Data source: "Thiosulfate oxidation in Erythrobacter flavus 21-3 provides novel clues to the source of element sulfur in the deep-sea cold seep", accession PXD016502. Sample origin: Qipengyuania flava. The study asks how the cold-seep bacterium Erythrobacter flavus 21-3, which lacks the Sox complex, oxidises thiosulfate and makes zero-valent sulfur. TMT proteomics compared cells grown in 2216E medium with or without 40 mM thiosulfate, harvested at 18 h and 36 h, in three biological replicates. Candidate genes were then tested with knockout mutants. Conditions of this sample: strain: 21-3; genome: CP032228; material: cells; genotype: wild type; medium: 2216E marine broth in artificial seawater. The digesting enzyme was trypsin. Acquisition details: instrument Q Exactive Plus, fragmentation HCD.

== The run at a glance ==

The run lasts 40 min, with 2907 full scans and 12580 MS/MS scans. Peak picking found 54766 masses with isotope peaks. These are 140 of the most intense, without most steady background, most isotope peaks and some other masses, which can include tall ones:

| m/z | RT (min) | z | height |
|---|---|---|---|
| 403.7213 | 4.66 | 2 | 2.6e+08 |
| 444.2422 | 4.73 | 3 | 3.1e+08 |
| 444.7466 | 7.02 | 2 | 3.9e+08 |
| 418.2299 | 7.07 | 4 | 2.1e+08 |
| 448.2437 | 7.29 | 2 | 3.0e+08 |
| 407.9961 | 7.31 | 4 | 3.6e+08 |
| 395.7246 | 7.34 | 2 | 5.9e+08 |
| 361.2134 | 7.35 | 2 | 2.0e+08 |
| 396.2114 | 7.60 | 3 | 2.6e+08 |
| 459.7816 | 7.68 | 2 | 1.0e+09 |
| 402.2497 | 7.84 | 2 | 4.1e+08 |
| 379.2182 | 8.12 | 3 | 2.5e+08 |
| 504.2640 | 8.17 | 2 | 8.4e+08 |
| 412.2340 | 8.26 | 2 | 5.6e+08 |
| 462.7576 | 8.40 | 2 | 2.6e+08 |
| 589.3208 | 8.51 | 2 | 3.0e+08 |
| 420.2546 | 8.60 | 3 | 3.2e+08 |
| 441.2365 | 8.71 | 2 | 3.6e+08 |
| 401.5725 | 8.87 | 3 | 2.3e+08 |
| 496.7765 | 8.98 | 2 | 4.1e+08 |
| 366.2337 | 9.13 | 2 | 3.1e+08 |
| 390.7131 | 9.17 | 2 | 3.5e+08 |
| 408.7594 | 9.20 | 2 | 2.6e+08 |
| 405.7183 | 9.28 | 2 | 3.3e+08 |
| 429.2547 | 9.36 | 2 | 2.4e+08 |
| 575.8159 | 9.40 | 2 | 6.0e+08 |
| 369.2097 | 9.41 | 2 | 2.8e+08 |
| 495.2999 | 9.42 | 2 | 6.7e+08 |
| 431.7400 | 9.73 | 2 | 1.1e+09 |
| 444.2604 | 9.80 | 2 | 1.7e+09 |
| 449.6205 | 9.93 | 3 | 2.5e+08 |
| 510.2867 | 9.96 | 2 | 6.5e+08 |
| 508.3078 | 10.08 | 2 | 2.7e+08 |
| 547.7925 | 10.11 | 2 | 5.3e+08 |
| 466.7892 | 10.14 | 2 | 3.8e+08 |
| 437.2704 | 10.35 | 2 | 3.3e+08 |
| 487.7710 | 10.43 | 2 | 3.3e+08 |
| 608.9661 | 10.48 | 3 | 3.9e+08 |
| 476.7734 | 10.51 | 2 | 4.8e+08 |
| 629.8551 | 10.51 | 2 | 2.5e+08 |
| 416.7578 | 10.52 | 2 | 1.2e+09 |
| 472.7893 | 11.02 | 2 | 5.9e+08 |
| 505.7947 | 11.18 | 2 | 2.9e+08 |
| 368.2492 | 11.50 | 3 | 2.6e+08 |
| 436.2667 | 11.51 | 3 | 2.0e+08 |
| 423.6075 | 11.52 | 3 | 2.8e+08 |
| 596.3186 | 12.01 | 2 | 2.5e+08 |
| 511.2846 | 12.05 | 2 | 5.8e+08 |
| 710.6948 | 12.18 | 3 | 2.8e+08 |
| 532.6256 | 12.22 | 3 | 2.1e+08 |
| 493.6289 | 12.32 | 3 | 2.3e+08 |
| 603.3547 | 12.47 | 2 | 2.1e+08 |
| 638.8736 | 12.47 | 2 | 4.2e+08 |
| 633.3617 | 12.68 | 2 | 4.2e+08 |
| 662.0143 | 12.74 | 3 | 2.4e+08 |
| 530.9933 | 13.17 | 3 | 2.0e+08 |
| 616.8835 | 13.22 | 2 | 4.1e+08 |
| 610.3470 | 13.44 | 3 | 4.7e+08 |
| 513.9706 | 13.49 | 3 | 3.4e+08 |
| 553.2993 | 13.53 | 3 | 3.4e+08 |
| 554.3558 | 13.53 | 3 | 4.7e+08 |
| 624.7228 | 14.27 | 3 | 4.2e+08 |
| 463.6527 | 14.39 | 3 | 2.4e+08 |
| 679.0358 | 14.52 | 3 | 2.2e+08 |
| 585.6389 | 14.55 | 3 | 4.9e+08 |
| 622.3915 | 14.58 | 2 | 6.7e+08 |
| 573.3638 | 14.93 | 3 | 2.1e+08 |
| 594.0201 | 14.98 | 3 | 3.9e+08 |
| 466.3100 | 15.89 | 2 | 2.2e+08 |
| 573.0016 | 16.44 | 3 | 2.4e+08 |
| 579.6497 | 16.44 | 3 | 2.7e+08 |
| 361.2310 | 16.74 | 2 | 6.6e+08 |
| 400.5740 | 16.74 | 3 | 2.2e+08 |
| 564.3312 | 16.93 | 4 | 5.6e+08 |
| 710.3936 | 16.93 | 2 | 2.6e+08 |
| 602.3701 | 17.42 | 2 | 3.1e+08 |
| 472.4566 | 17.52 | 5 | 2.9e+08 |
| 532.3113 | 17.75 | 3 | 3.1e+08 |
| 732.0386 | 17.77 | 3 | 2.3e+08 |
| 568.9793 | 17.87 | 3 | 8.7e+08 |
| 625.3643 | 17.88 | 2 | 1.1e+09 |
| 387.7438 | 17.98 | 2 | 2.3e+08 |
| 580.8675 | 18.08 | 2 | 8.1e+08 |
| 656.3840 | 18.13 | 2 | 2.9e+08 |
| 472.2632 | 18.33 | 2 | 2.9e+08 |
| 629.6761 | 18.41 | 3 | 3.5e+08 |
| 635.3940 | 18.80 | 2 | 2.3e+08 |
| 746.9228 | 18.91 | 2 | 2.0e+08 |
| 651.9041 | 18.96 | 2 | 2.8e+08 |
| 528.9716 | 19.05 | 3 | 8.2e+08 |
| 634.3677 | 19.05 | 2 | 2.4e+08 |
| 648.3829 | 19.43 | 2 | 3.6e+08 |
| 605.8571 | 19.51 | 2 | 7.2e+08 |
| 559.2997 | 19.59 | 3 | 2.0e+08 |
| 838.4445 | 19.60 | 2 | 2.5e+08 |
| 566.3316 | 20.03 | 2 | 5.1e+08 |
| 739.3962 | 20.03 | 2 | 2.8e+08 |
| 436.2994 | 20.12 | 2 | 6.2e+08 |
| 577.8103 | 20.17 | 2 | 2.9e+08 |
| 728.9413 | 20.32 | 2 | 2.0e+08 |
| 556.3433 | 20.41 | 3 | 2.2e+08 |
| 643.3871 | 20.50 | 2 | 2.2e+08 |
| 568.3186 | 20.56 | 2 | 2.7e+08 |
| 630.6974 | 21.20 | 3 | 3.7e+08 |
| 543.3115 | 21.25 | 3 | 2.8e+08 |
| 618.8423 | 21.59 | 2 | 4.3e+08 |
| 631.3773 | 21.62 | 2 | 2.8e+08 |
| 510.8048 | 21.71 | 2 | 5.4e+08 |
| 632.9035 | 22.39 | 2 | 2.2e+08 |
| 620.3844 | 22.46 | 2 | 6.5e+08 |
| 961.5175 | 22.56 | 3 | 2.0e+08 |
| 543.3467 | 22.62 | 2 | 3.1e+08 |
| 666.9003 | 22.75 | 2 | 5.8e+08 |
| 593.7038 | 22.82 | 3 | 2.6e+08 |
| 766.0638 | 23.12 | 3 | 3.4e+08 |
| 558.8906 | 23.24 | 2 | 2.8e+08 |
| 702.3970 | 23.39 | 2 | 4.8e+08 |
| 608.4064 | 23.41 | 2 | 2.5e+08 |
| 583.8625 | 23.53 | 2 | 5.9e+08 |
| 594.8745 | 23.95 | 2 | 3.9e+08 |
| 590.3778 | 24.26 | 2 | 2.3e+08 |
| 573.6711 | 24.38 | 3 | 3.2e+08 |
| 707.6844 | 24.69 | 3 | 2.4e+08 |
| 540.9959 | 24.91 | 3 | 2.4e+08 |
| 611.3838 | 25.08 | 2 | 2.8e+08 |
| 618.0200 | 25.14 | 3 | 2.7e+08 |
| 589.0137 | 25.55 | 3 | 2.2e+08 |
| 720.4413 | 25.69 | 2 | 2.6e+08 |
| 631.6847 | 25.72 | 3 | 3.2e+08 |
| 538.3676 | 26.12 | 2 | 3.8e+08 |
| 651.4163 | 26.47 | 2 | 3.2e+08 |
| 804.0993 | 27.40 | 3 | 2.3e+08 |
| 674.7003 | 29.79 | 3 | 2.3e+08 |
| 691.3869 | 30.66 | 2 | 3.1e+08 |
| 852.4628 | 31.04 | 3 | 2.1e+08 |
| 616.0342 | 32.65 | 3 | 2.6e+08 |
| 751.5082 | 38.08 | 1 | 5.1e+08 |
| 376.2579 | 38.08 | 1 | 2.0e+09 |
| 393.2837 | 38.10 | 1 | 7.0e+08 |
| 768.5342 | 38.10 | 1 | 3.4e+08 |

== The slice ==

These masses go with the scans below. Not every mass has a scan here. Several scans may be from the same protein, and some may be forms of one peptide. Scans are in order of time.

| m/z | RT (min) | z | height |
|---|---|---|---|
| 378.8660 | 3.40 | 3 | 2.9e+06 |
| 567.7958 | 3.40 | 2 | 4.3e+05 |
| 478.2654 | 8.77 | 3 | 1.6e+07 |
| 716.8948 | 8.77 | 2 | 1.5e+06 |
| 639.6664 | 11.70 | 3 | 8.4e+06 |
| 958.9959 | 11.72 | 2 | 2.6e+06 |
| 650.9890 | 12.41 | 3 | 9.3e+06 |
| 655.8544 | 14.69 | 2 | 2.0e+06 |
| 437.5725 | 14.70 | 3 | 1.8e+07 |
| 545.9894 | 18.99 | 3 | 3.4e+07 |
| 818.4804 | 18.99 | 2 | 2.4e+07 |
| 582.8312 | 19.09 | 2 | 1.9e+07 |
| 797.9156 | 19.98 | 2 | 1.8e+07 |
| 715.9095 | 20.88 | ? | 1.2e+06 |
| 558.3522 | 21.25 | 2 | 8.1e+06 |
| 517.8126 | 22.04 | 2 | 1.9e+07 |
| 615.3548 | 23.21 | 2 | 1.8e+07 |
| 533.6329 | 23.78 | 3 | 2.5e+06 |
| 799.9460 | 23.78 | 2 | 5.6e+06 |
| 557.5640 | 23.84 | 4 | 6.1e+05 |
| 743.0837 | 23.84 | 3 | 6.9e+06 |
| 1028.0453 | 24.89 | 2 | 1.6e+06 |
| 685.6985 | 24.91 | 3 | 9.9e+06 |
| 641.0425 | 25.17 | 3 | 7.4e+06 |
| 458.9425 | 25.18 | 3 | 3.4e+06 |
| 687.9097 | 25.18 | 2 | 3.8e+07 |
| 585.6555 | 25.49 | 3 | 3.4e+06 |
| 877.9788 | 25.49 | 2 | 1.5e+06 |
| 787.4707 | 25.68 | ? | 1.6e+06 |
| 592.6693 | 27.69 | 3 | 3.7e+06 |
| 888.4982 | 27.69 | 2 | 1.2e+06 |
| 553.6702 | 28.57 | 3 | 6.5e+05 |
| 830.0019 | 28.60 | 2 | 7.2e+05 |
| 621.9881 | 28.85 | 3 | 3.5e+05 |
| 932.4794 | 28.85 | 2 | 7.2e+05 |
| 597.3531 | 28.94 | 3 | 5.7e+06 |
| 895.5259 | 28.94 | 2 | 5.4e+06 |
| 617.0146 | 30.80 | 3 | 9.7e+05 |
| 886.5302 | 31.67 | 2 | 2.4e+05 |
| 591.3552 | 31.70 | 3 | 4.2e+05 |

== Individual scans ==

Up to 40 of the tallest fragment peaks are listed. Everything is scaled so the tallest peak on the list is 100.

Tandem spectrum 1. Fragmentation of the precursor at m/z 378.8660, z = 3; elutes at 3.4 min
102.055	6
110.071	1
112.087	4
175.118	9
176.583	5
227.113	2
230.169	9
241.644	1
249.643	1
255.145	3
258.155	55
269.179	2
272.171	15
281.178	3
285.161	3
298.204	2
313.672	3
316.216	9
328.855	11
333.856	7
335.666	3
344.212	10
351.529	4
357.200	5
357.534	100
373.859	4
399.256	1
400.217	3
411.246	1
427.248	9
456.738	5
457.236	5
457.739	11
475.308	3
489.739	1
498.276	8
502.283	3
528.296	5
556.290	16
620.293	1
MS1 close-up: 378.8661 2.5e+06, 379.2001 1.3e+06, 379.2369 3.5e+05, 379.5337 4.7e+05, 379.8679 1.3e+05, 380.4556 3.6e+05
Candidate sequences:
1) (tmt)-NM(ox)ESRPR: 0.98
Identified fragments: 102.055 E immonium; 112.087 R-NH3 immonium; 175.118 y1; 230.169 tag ion; 249.643 y4-NH3++; 255.145 y2-NH3; 258.155 y4++; 272.171 y2; 313.672 y5-H2O++; 316.216 a1; 344.212 b1; 357.534 precursor-CH4SO+++; 411.246 y3-NH3; 427.248 b2-CH4SO; 498.276 y4-NH3; 556.290 b3-CH4SO; 620.293 b3

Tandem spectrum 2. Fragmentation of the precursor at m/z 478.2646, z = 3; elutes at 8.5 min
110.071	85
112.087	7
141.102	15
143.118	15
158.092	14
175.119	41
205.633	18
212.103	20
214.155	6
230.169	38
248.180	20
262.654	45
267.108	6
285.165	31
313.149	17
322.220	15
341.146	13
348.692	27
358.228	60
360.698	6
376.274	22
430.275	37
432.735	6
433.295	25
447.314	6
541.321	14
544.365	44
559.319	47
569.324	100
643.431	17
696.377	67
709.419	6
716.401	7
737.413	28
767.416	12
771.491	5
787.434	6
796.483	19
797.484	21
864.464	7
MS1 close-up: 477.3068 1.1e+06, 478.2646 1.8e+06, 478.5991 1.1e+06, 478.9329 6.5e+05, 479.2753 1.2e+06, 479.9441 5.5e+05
Candidate sequences:
1) (tmt)-QPNPAHEALAR: 0.99
Identified fragments: 110.071 H immonium; 112.087 R-NH3 immonium; 158.092 y1-NH3; 175.119 y1; 212.103 int(PN); 230.169 tag ion; 267.108 int(HE); 348.692 y6++; 358.228 b1; 430.275 y4; 432.735 y8++; 559.319 y5; 569.324 b3; 696.377 y6; 709.419 a5; 737.413 b5; 767.416 y7; 864.464 y8

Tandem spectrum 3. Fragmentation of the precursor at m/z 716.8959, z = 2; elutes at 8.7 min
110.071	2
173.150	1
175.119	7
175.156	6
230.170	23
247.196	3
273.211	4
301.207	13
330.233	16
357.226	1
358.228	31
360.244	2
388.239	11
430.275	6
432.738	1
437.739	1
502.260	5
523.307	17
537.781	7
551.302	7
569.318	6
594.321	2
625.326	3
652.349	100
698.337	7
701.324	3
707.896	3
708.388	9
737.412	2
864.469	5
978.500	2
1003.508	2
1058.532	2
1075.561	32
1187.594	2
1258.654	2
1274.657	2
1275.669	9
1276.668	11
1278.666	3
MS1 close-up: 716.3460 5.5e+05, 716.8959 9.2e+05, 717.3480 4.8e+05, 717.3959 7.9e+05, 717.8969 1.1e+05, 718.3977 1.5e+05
The same neutral mass as scan 2, at another charge and at about the same time. Recurring here: that scan's b1, b3, b5, y1, y4, y8 and y8++.
Candidate sequences:
1) (tmt)-QPNPAHEALAR: 0.99
Identified fragments: 110.071 H immonium; 175.119 y1; 230.170 tag ion; 330.233 a1; 358.228 b1; 430.275 y4; 432.738 y8++; 437.739 b6++; 502.260 b7++; 537.781 b8++; 569.318 b3; 594.321 b9++; 707.896 precursor-H2O++; 708.388 precursor-NH3++; 737.412 b5; 864.469 y8; 978.500 y9; 1003.508 b7; 1058.532 y10-NH3; 1075.561 y10

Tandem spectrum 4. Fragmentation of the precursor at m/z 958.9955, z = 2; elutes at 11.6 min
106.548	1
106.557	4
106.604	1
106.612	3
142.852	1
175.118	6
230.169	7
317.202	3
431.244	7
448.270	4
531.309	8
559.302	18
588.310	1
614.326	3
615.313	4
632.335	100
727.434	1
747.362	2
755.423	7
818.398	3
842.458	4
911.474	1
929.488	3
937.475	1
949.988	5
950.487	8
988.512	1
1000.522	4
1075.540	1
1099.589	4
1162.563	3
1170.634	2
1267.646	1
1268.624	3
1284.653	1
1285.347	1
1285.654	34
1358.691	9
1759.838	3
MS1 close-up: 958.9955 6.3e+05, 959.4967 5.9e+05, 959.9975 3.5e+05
Candidate sequences:
1) (tmt)-SNQPVSSAVADPSATTR: 0.99
Identified fragments: 175.118 y1; 230.169 tag ion; 317.202 b1; 431.244 b2; 531.309 a3; 559.302 b3; 614.326 y6-H2O; 615.313 y6-NH3; 632.335 y6; 727.434 a5; 747.362 y7; 755.423 b5; 818.398 y8; 842.458 b6; 911.474 b7-H2O; 929.488 b7; 949.988 precursor-H2O++; 950.487 precursor-NH3++; 988.512 y10; 1000.522 b8; 1075.540 y11; 1099.589 b9; 1162.563 y12; 1170.634 b10; 1267.646 b11-H2O; 1268.624 b11-NH3; 1285.654 b11; 1358.691 y14

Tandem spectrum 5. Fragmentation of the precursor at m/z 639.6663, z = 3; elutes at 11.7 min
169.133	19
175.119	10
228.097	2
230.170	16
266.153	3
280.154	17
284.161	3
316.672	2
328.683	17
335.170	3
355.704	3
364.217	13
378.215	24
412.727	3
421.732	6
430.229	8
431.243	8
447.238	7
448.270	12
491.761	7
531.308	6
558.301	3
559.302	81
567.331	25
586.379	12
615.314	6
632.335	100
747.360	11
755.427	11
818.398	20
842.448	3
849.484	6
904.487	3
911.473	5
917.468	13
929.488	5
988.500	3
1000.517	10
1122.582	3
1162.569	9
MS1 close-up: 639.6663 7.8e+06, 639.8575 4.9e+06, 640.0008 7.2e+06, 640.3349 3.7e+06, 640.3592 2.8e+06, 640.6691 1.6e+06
Same neutral mass as scan 4, at another charge and at about the same time. Shared peaks include that scan's b7, b8, y1, y6, y7, y8, y10 and y12.
Candidate sequences:
1) (tmt)-SNQPVSSAVADPSATTR: 0.99
Identified fragments: 175.119 y1; 230.170 tag ion; 284.161 int(PVS); 316.672 y6++; 431.243 b2; 531.308 a3; 559.302 b3; 615.314 y6-NH3; 632.335 y6; 747.360 y7; 755.427 b5; 818.398 y8; 842.448 b6; 911.473 b7-H2O; 917.468 y9; 929.488 b7; 988.500 y10; 1000.517 b8; 1162.569 y12

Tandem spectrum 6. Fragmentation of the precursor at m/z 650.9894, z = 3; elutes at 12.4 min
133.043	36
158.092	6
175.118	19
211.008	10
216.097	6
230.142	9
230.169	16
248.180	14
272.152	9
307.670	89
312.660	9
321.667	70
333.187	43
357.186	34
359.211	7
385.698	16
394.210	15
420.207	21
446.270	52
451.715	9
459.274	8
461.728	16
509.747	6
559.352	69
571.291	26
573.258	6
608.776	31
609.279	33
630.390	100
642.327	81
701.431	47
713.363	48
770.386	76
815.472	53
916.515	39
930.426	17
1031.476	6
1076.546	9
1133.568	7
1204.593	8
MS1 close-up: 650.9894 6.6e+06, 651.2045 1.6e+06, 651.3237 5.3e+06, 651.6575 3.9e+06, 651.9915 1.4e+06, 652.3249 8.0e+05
Candidate sequences: not identified

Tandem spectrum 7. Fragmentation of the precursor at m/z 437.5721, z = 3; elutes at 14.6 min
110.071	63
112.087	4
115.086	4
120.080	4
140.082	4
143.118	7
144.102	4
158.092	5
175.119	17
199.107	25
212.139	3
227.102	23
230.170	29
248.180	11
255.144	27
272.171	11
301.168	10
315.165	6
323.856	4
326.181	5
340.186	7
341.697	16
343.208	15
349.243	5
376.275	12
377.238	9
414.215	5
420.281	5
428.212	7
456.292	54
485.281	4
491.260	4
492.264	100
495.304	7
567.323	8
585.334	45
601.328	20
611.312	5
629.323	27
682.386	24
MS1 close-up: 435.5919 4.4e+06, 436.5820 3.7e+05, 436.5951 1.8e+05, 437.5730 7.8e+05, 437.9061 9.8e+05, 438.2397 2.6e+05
Candidate sequences:
1) (tmt)-FDHPELAPR: 0.99
Identified fragments: 110.071 H immonium; 112.087 R-NH3 immonium; 120.080 F immonium; 158.092 y1-NH3; 175.119 y1; 199.107 int(PE-CO); 227.102 int(PE); 230.170 tag ion; 255.144 y2-NH3; 272.171 y2; 315.165 b3++; 326.181 y3-NH3; 340.186 int(PEL); 341.697 y6++; 343.208 y3; 349.243 a1; 377.238 b1; 428.212 b5++; 456.292 y4; 492.264 b2; 567.323 y5-H2O; 585.334 y5; 601.328 a3; 611.312 b3-H2O; 629.323 b3; 682.386 y6

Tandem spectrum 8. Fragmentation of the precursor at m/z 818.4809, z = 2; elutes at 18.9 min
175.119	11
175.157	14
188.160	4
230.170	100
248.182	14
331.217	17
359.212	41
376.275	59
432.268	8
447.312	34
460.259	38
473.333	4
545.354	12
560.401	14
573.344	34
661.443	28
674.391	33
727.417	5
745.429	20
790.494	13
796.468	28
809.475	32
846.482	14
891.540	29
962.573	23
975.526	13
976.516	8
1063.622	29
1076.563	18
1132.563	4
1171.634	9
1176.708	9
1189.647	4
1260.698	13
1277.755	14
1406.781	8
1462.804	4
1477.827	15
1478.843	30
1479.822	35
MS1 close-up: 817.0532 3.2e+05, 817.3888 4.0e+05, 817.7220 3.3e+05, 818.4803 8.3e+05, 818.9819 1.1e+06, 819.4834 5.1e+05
Candidate sequences:
1) (tmt)-ETLTATETLAK(tmt): 0.99
Identified fragments: 230.170 tag ion; 331.217 a1; 359.212 b1; 376.275 y1; 432.268 a2; 447.312 y2; 460.259 b2; 545.354 a3; 560.401 y3; 573.344 b3; 661.443 y4; 674.391 b4; 727.417 b5-H2O; 745.429 b5; 790.494 y5; 809.475 precursor-H2O++; 846.482 b6; 891.540 y6; 962.573 y7; 975.526 b7; 1063.622 y8; 1076.563 b8; 1171.634 b9-H2O; 1176.708 y9; 1189.647 b9; 1260.698 b10; 1277.755 y10

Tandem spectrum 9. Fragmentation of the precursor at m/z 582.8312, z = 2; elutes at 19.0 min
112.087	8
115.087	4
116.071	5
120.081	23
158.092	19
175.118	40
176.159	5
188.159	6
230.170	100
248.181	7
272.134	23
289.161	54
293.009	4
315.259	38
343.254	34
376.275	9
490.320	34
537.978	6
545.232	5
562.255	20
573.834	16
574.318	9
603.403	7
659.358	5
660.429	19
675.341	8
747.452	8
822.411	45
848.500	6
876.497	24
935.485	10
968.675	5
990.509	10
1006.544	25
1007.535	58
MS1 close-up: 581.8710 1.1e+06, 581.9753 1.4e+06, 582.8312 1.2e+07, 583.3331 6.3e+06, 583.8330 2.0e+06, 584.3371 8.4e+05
Candidate sequences:
1) (tmt)-IFIGSENR: 0.99
Identified fragments: 112.087 R-NH3 immonium; 120.081 F immonium; 158.092 y1-NH3; 175.118 y1; 230.170 tag ion; 272.134 y2-NH3; 289.161 y2; 315.259 a1; 343.254 b1; 490.320 b2; 545.232 y5-NH3; 562.255 y5; 573.834 precursor-H2O++; 574.318 precursor-NH3++; 603.403 b3; 660.429 b4; 675.341 y6; 747.452 b5; 822.411 y7; 848.500 a6; 876.497 b6

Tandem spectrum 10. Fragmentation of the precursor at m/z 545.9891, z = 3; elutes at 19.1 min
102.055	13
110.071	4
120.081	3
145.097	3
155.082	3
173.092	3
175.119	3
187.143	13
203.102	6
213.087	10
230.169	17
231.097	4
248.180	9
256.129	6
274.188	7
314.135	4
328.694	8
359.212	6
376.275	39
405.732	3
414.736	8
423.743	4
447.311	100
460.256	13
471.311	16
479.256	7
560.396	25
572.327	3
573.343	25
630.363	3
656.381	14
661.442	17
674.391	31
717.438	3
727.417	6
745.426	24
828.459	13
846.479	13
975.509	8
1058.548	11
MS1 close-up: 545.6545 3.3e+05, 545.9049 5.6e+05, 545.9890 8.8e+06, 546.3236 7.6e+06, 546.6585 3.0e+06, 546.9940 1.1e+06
The same neutral mass as scan 8, at another charge and at about the same time. The peaks in common include that scan's b4, b5, b6, b7, y1, y2, y3 and y4.
Candidate sequences:
1) (tmt)-ETLTATETLAK(tmt): 0.99
Identified fragments: 102.055 E immonium; 145.097 int(TA-CO); 155.082 int(TA-H2O); 173.092 int(TA); 203.102 int(TE-CO); 213.087 int(TE-H2O); 230.169 tag ion; 231.097 int(TE); 359.212 b1; 376.275 y1; 447.311 y2; 460.256 b2; 560.396 y3; 573.343 b3; 656.381 b4-H2O; 661.442 y4; 674.391 b4; 727.417 b5-H2O; 745.426 b5; 828.459 b6-H2O; 846.479 b6; 975.509 b7; 1058.548 b8-H2O

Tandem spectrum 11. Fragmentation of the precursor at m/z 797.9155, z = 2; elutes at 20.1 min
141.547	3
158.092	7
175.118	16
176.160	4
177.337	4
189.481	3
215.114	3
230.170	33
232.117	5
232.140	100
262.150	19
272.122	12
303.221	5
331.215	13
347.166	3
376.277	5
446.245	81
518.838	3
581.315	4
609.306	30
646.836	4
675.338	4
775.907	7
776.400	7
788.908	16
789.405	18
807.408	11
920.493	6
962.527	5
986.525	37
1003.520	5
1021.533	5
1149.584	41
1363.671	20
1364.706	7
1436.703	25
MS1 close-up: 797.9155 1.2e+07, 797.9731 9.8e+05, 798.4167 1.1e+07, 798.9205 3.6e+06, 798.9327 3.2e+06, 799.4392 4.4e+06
Candidate sequences:
1) (tmt)-TDYPTLTLNDGR: 0.99
Identified fragments: 158.092 y1-NH3; 175.118 y1; 215.114 y2-NH3; 230.170 tag ion; 232.140 y2; 303.221 a1; 331.215 b1; 347.166 y3; 446.245 b2; 581.315 a3; 609.306 b3; 675.338 y6; 788.908 precursor-H2O++; 789.405 precursor-NH3++; 807.408 b5; 920.493 b6; 986.525 y9; 1003.520 b7-H2O; 1021.533 b7; 1149.584 y10; 1363.671 b10

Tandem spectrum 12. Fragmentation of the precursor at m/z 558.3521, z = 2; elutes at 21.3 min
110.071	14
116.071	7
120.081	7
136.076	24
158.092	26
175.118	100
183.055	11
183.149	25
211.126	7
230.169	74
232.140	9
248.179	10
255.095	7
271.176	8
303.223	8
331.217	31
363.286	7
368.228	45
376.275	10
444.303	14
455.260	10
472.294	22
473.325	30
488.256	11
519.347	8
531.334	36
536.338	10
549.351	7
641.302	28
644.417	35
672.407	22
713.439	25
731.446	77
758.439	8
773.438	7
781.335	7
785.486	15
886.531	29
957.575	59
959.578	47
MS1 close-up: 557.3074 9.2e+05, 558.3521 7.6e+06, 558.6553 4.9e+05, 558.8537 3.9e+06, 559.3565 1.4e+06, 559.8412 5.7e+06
Candidate sequences:
1) (tmt)-TLSLSPLR: 0.99
Identified fragments: 158.092 y1-NH3; 175.118 y1; 230.169 tag ion; 271.176 y2-NH3; 303.223 a1; 331.217 b1; 368.228 y3-NH3; 444.303 b2; 455.260 y4-NH3; 531.334 b3; 549.351 precursor-H2O++; 644.417 b4; 672.407 y6; 713.439 b5-H2O; 731.446 b5; 785.486 y7

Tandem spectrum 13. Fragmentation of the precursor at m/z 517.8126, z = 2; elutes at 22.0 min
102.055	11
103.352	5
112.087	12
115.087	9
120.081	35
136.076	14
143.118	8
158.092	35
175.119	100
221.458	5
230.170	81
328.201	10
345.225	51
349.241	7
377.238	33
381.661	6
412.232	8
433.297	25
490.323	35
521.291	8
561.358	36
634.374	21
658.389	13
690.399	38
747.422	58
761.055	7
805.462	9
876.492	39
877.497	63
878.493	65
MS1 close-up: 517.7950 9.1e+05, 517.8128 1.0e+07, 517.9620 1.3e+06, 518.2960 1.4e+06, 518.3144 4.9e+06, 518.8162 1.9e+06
Candidate sequences:
1) (tmt)-FLAEGLR: 0.99
Identified fragments: 102.055 E immonium; 112.087 R-NH3 immonium; 120.081 F immonium; 158.092 y1-NH3; 175.119 y1; 230.170 tag ion; 328.201 y3-NH3; 345.225 y3; 349.241 a1; 377.238 b1; 490.323 b2; 561.358 b3; 658.389 y6; 690.399 b4; 747.422 b5

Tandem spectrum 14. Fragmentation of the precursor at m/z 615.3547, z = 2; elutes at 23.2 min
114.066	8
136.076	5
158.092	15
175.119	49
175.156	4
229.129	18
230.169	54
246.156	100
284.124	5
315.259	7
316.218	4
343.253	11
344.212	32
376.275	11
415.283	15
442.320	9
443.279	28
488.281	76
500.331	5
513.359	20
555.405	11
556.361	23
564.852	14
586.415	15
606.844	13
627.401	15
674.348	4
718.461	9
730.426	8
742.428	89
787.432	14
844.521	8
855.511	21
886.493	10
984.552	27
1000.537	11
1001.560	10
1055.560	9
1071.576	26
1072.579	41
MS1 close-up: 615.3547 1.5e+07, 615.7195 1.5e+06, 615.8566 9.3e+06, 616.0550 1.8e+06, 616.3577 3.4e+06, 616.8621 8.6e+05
Candidate sequences:
1) (tmt)-NVLADLEAR: 0.99
Identified fragments: 158.092 y1-NH3; 175.119 y1; 229.129 y2-NH3; 230.169 tag ion; 246.156 y2; 316.218 a1; 344.212 b1; 415.283 a2; 443.279 b2; 488.281 y4; 556.361 b3; 606.844 precursor-NH3++; 627.401 b4; 674.348 y6; 742.428 b5; 787.432 y7; 855.511 b6; 886.493 y8; 984.552 b7

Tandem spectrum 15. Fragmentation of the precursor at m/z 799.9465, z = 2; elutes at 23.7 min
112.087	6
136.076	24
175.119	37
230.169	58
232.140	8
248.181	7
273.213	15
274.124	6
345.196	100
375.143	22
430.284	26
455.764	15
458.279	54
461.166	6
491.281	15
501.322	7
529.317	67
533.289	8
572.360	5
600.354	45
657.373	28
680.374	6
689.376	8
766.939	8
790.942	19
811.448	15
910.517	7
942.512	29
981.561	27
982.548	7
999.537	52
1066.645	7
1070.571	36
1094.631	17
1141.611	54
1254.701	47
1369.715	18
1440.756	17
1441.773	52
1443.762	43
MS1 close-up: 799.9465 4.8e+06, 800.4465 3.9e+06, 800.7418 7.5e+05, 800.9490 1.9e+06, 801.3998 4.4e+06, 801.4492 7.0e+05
Candidate sequences:
1) (tmt)-DIAAGPGVAILC(cam)GR: 0.99
Identified fragments: 112.087 R-NH3 immonium; 175.119 y1; 230.169 tag ion; 232.140 y2; 345.196 b1; 375.143 y3-NH3; 430.284 a2; 458.279 b2; 501.322 a3; 529.317 b3; 572.360 a4; 600.354 b4; 657.373 b5; 689.376 y6; 790.942 precursor-H2O++; 811.448 b7; 910.517 b8; 942.512 y9; 981.561 b9; 999.537 y10; 1066.645 a10; 1070.571 y11; 1094.631 b10; 1141.611 y12; 1254.701 y13

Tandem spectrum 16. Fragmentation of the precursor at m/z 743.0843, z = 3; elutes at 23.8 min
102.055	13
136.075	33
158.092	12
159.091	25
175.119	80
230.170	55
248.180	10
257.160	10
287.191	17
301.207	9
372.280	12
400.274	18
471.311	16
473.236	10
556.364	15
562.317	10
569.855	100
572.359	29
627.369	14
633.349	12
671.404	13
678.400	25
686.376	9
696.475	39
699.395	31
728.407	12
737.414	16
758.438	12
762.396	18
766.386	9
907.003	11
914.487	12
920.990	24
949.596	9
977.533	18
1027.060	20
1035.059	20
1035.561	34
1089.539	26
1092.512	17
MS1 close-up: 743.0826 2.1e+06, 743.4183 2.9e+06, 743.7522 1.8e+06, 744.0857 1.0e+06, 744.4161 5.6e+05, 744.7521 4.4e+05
Candidate sequences:
1) (tmt)-GIATWSEDATNRPVLIVR: 0.99
Identified fragments: 102.055 E immonium; 158.092 y1-NH3; 159.091 W immonium; 175.119 y1; 230.170 tag ion; 257.160 y2-NH3; 287.191 b1; 372.280 a2; 400.274 b2; 471.311 b3; 569.855 y10++; 572.359 b4; 627.369 y11++; 696.475 y6; 737.414 precursor-NH3+++; 758.438 b5; 766.386 b12++; 914.487 y16++; 920.990 b15++; 949.596 y8-NH3; 977.533 b16++; 1027.060 b17++; 1089.539 b8

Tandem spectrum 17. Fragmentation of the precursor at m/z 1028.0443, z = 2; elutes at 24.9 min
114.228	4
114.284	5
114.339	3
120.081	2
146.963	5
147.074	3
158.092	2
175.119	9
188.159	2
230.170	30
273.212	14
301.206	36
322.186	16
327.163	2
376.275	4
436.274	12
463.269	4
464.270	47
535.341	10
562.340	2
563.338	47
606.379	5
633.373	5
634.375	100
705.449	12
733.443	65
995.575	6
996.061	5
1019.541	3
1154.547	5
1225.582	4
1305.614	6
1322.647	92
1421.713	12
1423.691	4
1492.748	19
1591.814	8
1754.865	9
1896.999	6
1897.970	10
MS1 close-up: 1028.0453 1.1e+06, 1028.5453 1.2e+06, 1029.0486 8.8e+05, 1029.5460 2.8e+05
Candidate sequences:
1) (tmt)-AYVAVPAGTAAQQFEFR: 0.99
Identified fragments: 120.081 F immonium; 158.092 y1-NH3; 175.119 y1; 230.170 tag ion; 273.212 a1; 301.206 b1; 322.186 y2; 327.163 int(PAGT); 436.274 a2; 464.270 b2; 535.341 a3; 563.338 b3; 606.379 a4; 634.375 b4; 705.449 a5; 733.443 b5; 1154.547 y10; 1225.582 y11; 1305.614 y12-NH3; 1322.647 y12; 1421.713 y13; 1492.748 y14; 1591.814 y15

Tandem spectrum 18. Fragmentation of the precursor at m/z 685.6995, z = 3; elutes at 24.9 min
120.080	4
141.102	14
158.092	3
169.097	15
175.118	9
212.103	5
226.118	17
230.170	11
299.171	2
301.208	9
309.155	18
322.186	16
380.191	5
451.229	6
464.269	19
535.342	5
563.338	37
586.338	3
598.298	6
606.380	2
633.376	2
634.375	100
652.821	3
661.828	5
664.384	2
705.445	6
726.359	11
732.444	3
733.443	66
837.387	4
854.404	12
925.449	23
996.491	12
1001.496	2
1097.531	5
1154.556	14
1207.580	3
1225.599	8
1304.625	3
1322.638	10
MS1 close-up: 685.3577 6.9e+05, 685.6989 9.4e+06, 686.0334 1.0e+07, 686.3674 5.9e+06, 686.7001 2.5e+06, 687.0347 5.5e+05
Same neutral mass as scan 17, in a different charge state and at about the same time. Shared peaks include that scan's b3, b4, b5, y1, y2, y10, y11 and y12.
Candidate sequences:
1) (tmt)-AYVAVPAGTAAQQFEFR: 0.99
Identified fragments: 120.080 F immonium; 141.102 int(PA-CO); 158.092 y1-NH3; 169.097 int(PA); 175.118 y1; 226.118 y3++; 230.170 tag ion; 301.208 b1; 322.186 y2; 451.229 y3; 464.269 b2; 535.342 a3; 563.338 b3; 598.298 y4; 606.380 a4; 634.375 b4; 652.821 y12-H2O++; 661.828 y12++; 705.445 a5; 726.359 y5; 733.443 b5; 837.387 y6-NH3; 854.404 y6; 925.449 y7; 996.491 y8; 1097.531 y9; 1154.556 y10; 1207.580 y11-H2O; 1225.599 y11; 1304.625 y12-H2O; 1322.638 y12

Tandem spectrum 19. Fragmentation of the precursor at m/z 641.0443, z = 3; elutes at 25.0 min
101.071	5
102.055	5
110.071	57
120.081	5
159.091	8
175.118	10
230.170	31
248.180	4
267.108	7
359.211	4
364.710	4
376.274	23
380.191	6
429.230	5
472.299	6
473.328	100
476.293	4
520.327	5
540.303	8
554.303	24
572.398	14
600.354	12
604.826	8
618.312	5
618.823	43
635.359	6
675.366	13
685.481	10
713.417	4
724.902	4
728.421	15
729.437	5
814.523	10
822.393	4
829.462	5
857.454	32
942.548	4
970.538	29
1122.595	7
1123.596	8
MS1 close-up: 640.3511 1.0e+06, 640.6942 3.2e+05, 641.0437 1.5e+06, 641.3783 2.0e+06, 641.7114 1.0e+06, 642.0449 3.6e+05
Candidate sequences:
1) (tmt)-ELQQELHELVPK(tmt): 0.99
Identified fragments: 101.071 Q immonium; 102.055 E immonium; 110.071 H immonium; 230.170 tag ion; 267.108 int(HE); 359.211 b1; 376.274 y1; 380.191 int(ELH); 472.299 b2; 473.328 y2; 476.293 y6++; 554.303 b7++; 572.398 y3; 600.354 b3; 618.823 b8++; 675.366 b9++; 685.481 y4; 724.902 b10++; 814.523 y5; 829.462 a5; 857.454 b5; 942.548 a6; 970.538 b6

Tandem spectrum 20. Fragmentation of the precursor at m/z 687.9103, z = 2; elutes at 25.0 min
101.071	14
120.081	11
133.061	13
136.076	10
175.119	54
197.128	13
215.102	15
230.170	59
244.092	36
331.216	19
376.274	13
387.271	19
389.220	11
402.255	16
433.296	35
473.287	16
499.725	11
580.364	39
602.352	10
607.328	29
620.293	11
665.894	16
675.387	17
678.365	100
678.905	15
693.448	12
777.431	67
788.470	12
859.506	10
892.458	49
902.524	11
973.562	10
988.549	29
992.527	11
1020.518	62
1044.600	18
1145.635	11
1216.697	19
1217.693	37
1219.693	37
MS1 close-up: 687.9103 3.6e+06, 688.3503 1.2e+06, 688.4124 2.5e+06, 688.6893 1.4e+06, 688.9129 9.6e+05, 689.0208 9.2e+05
Candidate sequences:
1) (tmt)-TAATTIAELVR: 0.99
Identified fragments: 175.119 y1; 230.170 tag ion; 331.216 b1; 387.271 y3; 402.255 b2; 473.287 b3; 675.387 b5; 678.905 precursor-H2O++; 788.470 b6; 859.506 b7; 902.524 y8; 973.562 y9; 988.549 b8; 1044.600 y10

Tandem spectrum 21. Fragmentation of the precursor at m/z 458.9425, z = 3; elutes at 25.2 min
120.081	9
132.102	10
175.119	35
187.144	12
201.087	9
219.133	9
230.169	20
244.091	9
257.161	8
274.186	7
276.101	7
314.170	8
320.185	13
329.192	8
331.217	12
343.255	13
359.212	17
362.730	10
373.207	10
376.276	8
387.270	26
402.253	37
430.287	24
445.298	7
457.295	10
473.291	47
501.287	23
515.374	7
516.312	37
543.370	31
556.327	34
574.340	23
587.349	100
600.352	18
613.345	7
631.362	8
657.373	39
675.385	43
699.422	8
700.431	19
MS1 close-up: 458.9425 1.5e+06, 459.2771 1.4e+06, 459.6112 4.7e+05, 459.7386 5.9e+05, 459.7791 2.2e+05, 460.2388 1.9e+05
The same neutral mass as scan 20, in a different charge state and at about the same time. Shared peaks include that scan's b1, b2, b3, b5, y1 and y3.
Candidate sequences:
1) (tmt)-TAATTIAELVR: 0.99
Identified fragments: 175.119 y1; 201.087 int(AE); 230.169 tag ion; 257.161 y2-NH3; 274.186 y2; 314.170 int(IAE); 331.217 b1; 387.270 y3; 402.253 b2; 445.298 a3; 473.291 b3; 516.312 y4; 556.327 b4-H2O; 574.340 b4; 587.349 y5; 657.373 b5-H2O; 675.385 b5; 700.431 y6

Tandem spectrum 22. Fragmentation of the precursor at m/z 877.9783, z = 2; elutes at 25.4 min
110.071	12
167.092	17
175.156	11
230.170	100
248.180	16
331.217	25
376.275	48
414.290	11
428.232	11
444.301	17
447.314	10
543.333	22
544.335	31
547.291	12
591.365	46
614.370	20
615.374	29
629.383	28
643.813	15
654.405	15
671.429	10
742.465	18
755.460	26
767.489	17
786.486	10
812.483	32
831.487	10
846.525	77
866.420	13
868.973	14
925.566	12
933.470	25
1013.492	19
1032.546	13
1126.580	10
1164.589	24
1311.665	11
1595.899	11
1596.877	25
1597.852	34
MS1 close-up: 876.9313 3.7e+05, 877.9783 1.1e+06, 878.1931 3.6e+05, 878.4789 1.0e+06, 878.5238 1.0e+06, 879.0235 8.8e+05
Candidate sequences:
1) (tmt)-TLGQLFC(cam)DGSAK(tmt): 0.99
Identified fragments: 230.170 tag ion; 331.217 b1; 376.275 y1; 444.301 b2; 447.314 y2; 591.365 y4; 629.383 b4; 742.465 b5; 866.420 y6; 868.973 precursor-H2O++; 1013.492 y7; 1032.546 b7-NH3; 1126.580 y8; 1164.589 b8; 1311.665 y10
Likely also present: (tmt)-M(ox)DIILLGPPGAGK(tmt), 2+, precursor 878.52. Ions: 755.460 y6; 812.483 y7; 831.487 b5; 925.566 y8

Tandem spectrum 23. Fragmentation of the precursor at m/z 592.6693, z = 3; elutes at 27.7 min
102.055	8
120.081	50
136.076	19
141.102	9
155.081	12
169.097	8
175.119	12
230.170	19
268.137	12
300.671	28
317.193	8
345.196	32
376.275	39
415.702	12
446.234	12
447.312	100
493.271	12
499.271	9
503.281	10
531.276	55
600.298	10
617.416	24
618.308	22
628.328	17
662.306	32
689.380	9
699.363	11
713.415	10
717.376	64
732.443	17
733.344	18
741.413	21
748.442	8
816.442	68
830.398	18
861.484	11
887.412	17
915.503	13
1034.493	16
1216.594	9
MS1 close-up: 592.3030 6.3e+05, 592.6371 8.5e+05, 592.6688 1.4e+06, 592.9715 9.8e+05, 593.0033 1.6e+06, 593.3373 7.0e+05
Candidate sequences:
1) (tmt)-DWSVVVEDGIAK(tmt): 0.99
Identified fragments: 102.055 E immonium; 230.170 tag ion; 345.196 b1; 376.275 y1; 447.312 y2; 503.281 a2; 531.276 b2; 600.298 b3-H2O; 617.416 y4; 618.308 b3; 689.380 a4; 699.363 b4-H2O; 717.376 b4; 732.443 y5; 816.442 b5; 861.484 y6; 915.503 b6; 1216.594 b9
Likely also present: (tmt)-DWPIFGPASEEAAR, 3+, precursor 592.30. Ions: 175.119 y1; 317.193 y3; 446.234 y4; 628.328 b3; 662.306 y6; 733.344 y7; 741.413 b4; 830.398 y8; 1034.493 y10

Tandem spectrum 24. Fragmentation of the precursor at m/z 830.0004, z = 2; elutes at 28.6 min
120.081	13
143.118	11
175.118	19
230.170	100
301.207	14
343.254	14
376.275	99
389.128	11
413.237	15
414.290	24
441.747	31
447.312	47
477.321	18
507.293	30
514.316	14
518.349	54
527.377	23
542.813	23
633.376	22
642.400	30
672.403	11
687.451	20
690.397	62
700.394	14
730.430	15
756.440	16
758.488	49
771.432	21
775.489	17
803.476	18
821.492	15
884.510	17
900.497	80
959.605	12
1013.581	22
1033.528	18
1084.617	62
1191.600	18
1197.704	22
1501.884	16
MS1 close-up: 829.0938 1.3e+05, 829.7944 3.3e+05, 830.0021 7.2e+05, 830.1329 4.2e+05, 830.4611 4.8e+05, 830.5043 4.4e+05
Candidate sequences:
1) (tmt)-LGNWAIANITK(tmt): 0.99
Identified fragments: 230.170 tag ion; 343.254 b1; 376.275 y1; 477.321 y2; 514.316 b3; 672.403 a4; 700.394 b4; 771.432 b5; 775.489 y5; 821.492 precursor-NH3++; 884.510 b6; 959.605 y7
Likely also present: (tmt)-AILDNSGLAIVSADDLGDAAK(tmt), 3+, precursor 829.79. Ions: 414.290 b2; 447.312 y2; 518.349 y3; 527.377 b3; 633.376 y4; 642.400 b4; 690.397 y5; 756.440 b5; 803.476 y6; 900.497 b7; 1013.581 b8; 1033.528 y8; 1084.617 b9; 1191.600 y10; 1197.704 b10

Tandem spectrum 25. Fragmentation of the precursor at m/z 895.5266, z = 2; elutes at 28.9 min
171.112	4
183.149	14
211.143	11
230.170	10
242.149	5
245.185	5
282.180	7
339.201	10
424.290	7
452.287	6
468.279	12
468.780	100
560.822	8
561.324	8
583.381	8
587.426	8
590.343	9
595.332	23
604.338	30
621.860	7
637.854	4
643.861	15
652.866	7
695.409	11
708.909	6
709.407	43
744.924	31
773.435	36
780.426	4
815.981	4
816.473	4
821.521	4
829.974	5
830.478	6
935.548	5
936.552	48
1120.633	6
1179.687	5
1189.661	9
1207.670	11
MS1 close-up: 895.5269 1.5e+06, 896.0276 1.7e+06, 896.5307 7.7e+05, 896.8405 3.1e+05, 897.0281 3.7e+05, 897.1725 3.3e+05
Candidate sequences:
1) (tmt)-K(tmt)YADPSSPLAGLI: 0.99
Identified fragments: 171.112 int(GL); 183.149 int(PL-CO); 211.143 int(PL); 230.170 tag ion; 242.149 int(LAG); 245.185 y2; 282.180 int(PLA); 339.201 int(PLAG); 452.287 int(PLAGL); 560.822 b6++; 561.324 b6++ M+1; 583.381 y6; 587.426 b1; 595.332 b7-H2O++; 604.338 b7++; 643.861 b8-H2O++; 652.866 b8++; 709.407 b9++; 744.924 b10++; 773.435 b11++; 821.521 b3; 829.974 b12++; 830.478 b12++ M+1; 936.552 b4; 1120.633 b6; 1189.661 b7-H2O; 1207.670 b7

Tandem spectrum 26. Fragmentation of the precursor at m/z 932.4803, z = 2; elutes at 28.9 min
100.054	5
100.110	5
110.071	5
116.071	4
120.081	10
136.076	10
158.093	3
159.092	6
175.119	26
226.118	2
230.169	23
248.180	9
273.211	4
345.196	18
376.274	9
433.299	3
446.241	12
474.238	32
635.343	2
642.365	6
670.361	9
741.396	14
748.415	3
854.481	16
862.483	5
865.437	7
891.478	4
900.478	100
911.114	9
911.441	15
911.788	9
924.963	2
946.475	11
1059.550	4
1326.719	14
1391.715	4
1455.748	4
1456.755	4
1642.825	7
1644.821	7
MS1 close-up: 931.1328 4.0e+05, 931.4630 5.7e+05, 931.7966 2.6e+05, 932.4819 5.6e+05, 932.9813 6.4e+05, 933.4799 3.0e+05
Candidate sequences:
1) (tmt)-DEPVALPM(ox)LWYER: 0.99
Identified fragments: 136.076 Y immonium; 158.093 y1-NH3; 159.092 W immonium; 175.119 y1; 230.169 tag ion; 345.196 b1; 446.241 a2; 474.238 b2; 642.365 a4; 670.361 b4; 741.396 b5; 854.481 b6; 900.478 precursor-CH4SO++; 946.475 y7-CH4SO; 1326.719 y11-CH4SO

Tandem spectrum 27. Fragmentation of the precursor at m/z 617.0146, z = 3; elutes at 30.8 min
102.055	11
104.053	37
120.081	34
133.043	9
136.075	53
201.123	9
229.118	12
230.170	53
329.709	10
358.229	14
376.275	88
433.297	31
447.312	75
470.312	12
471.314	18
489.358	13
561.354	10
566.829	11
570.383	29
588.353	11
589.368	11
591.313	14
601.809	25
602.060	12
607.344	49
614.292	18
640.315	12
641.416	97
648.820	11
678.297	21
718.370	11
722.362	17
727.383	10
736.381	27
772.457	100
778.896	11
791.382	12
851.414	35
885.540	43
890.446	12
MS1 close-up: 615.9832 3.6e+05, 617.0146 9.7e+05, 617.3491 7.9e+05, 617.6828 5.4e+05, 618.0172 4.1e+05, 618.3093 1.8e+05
Candidate sequences:
1) (tmt)-QIVAMLLDEC(cam)AK(tmt): 0.99
Identified fragments: 102.055 E immonium; 104.053 M immonium; 133.043 C(cam) immonium; 201.123 int(LD-CO); 229.118 int(LD); 230.170 tag ion; 358.229 b1; 376.275 y1; 447.312 y2; 471.314 b2; 570.383 b3; 607.344 y3; 641.416 b4; 718.370 y4-H2O; 736.381 y4; 772.457 b5; 851.414 y5; 885.540 b6

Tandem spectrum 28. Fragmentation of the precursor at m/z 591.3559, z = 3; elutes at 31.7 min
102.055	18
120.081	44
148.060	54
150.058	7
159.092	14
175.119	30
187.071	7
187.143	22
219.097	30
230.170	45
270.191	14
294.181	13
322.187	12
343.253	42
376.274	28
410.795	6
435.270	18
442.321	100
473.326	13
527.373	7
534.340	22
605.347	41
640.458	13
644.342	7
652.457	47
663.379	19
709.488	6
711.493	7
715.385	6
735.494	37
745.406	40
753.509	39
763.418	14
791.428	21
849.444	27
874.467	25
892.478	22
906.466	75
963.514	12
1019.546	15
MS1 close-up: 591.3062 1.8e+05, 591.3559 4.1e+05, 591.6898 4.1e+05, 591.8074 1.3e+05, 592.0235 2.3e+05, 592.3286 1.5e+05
Candidate sequences:
1) (tmt)-LVPLTLGGEEVLFR: 0.99
Identified fragments: 102.055 E immonium; 120.081 F immonium; 175.119 y1; 187.071 int(GE); 230.170 tag ion; 322.187 y2; 343.253 b1; 435.270 y3; 442.321 b2; 534.340 y4; 652.457 b4; 663.379 y5; 735.494 b5-H2O; 753.509 b5; 849.444 y7; 906.466 y8; 1019.546 y9

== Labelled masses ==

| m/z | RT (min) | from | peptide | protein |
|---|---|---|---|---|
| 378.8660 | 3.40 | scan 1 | (tmt)-NM(ox)ESRPR | fixG |
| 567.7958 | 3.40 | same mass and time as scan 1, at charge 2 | (tmt)-NM(ox)ESRPR | fixG |
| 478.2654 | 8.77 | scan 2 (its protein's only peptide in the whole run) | (tmt)-QPNPAHEALAR | cobB (rests on one peptide) |
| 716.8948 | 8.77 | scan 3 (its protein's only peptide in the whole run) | (tmt)-QPNPAHEALAR | cobB (rests on one peptide) |
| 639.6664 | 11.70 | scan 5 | (tmt)-SNQPVSSAVADPSATTR | fixG |
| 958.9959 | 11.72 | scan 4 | (tmt)-SNQPVSSAVADPSATTR | fixG |
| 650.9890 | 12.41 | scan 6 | unlabelled | - |
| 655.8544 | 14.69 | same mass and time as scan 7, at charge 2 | (tmt)-FDHPELAPR | Phosphoribosylglycinamide synthetase (A0A5P6N9L1) |
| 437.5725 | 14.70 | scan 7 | (tmt)-FDHPELAPR | Phosphoribosylglycinamide synthetase (A0A5P6N9L1) |
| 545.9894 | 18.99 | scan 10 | (tmt)-ETLTATETLAK(tmt) | thiS |
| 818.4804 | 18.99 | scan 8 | (tmt)-ETLTATETLAK(tmt) | thiS |
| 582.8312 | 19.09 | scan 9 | (tmt)-IFIGSENR | hrcA |
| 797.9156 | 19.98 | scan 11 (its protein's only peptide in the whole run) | (tmt)-TDYPTLTLNDGR | Aldo/keto reductase (A0A5P6ND32) (rests on one peptide) |
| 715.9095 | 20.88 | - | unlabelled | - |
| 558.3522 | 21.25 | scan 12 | (tmt)-TLSLSPLR | Phosphoribosylglycinamide synthetase (A0A5P6N9L1) |
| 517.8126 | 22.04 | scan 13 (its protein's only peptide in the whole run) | (tmt)-FLAEGLR | RNA methyltransferase (A0A5P6NAT4) (rests on one peptide) |
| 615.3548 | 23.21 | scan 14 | (tmt)-NVLADLEAR | hrcA |
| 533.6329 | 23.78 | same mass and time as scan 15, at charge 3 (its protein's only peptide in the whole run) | (tmt)-DIAAGPGVAILC(cam)GR | trmD (rests on one peptide) |
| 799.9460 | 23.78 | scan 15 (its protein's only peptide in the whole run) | (tmt)-DIAAGPGVAILC(cam)GR | trmD (rests on one peptide) |
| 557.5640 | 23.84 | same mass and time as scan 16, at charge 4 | (tmt)-GIATWSEDATNRPVLIVR | hrcA |
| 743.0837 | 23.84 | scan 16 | (tmt)-GIATWSEDATNRPVLIVR | hrcA |
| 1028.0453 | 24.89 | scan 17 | (tmt)-AYVAVPAGTAAQQFEFR | fixG |
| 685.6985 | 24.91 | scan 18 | (tmt)-AYVAVPAGTAAQQFEFR | fixG |
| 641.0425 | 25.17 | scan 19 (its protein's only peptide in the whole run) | (tmt)-ELQQELHELVPK(tmt) | Serine/threonine protein phosphatase (A0A5P6NAF1) (rests on one peptide) |
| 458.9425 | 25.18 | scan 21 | (tmt)-TAATTIAELVR | thiS |
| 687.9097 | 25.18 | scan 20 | (tmt)-TAATTIAELVR | thiS |
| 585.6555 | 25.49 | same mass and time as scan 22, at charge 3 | (tmt)-TLGQLFC(cam)DGSAK(tmt) | NAD(P)/FAD-dependent oxidoreductase (A0A3T1CHA5) |
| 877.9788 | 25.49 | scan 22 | (tmt)-TLGQLFC(cam)DGSAK(tmt) | NAD(P)/FAD-dependent oxidoreductase (A0A3T1CHA5) |
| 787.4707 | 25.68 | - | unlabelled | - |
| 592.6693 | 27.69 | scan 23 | (tmt)-DWSVVVEDGIAK(tmt) | fixG |
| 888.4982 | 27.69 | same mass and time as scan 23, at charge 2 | (tmt)-DWSVVVEDGIAK(tmt) | fixG |
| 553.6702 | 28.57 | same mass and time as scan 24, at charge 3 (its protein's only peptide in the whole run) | (tmt)-LGNWAIANITK(tmt) | Transcriptional regulator (A0A222ETM2) (rests on one peptide) |
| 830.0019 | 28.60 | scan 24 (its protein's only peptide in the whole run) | (tmt)-LGNWAIANITK(tmt) | Transcriptional regulator (A0A222ETM2) (rests on one peptide) |
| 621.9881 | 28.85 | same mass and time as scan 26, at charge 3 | (tmt)-DEPVALPM(ox)LWYER | Phosphoribosylglycinamide synthetase (A0A5P6N9L1) |
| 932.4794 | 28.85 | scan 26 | (tmt)-DEPVALPM(ox)LWYER | Phosphoribosylglycinamide synthetase (A0A5P6N9L1) |
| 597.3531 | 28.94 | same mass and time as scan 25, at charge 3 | (tmt)-K(tmt)YADPSSPLAGLI | thiS |
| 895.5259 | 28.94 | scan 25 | (tmt)-K(tmt)YADPSSPLAGLI | thiS |
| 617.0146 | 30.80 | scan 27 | (tmt)-QIVAMLLDEC(cam)AK(tmt) | NAD(P)/FAD-dependent oxidoreductase (A0A3T1CHA5) |
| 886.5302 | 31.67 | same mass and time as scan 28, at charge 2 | (tmt)-LVPLTLGGEEVLFR | NAD(P)/FAD-dependent oxidoreductase (A0A3T1CHA5) |
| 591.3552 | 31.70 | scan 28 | (tmt)-LVPLTLGGEEVLFR | NAD(P)/FAD-dependent oxidoreductase (A0A3T1CHA5) |

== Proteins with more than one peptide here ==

- Scans 1, 4, 5, 17, 18 and 23: 4 peptides of Cytochrome c oxidase accessory protein CcoG (fixG, A0A3T1CHW3, Qipengyuania flava). These scans cover residues 14-42, 440-446 and 488-504 of its 527 residues.
- Scans 7, 12 and 26: 3 peptides of Phosphoribosylglycinamide synthetase (D0Y83_04945, A0A5P6N9L1, Qipengyuania flava). These scans cover residues 2-9, 212-224 and 251-259 of its 338 residues.
- Scans 8, 10, 20, 21 and 25: 3 peptides of Thiazole synthase (thiS, A0A5P6N8Q7, Qipengyuania flava). These scans cover residues 13-23, 183-193 and 312-324 of its 324 residues.
- Scans 9, 14 and 16: 3 peptides of Heat-inducible transcription repressor HrcA (hrcA, A0A5P6NCC6, Qipengyuania flava). These scans cover residues 51-59, 224-241 and 286-293 of its 347 residues.
- Scans 22, 27 and 28: 3 peptides of NAD(P)/FAD-dependent oxidoreductase (EKJ_12130, A0A3T1CHA5, Qipengyuania flava). These scans cover residues 98-121 and 191-204 of its 390 residues.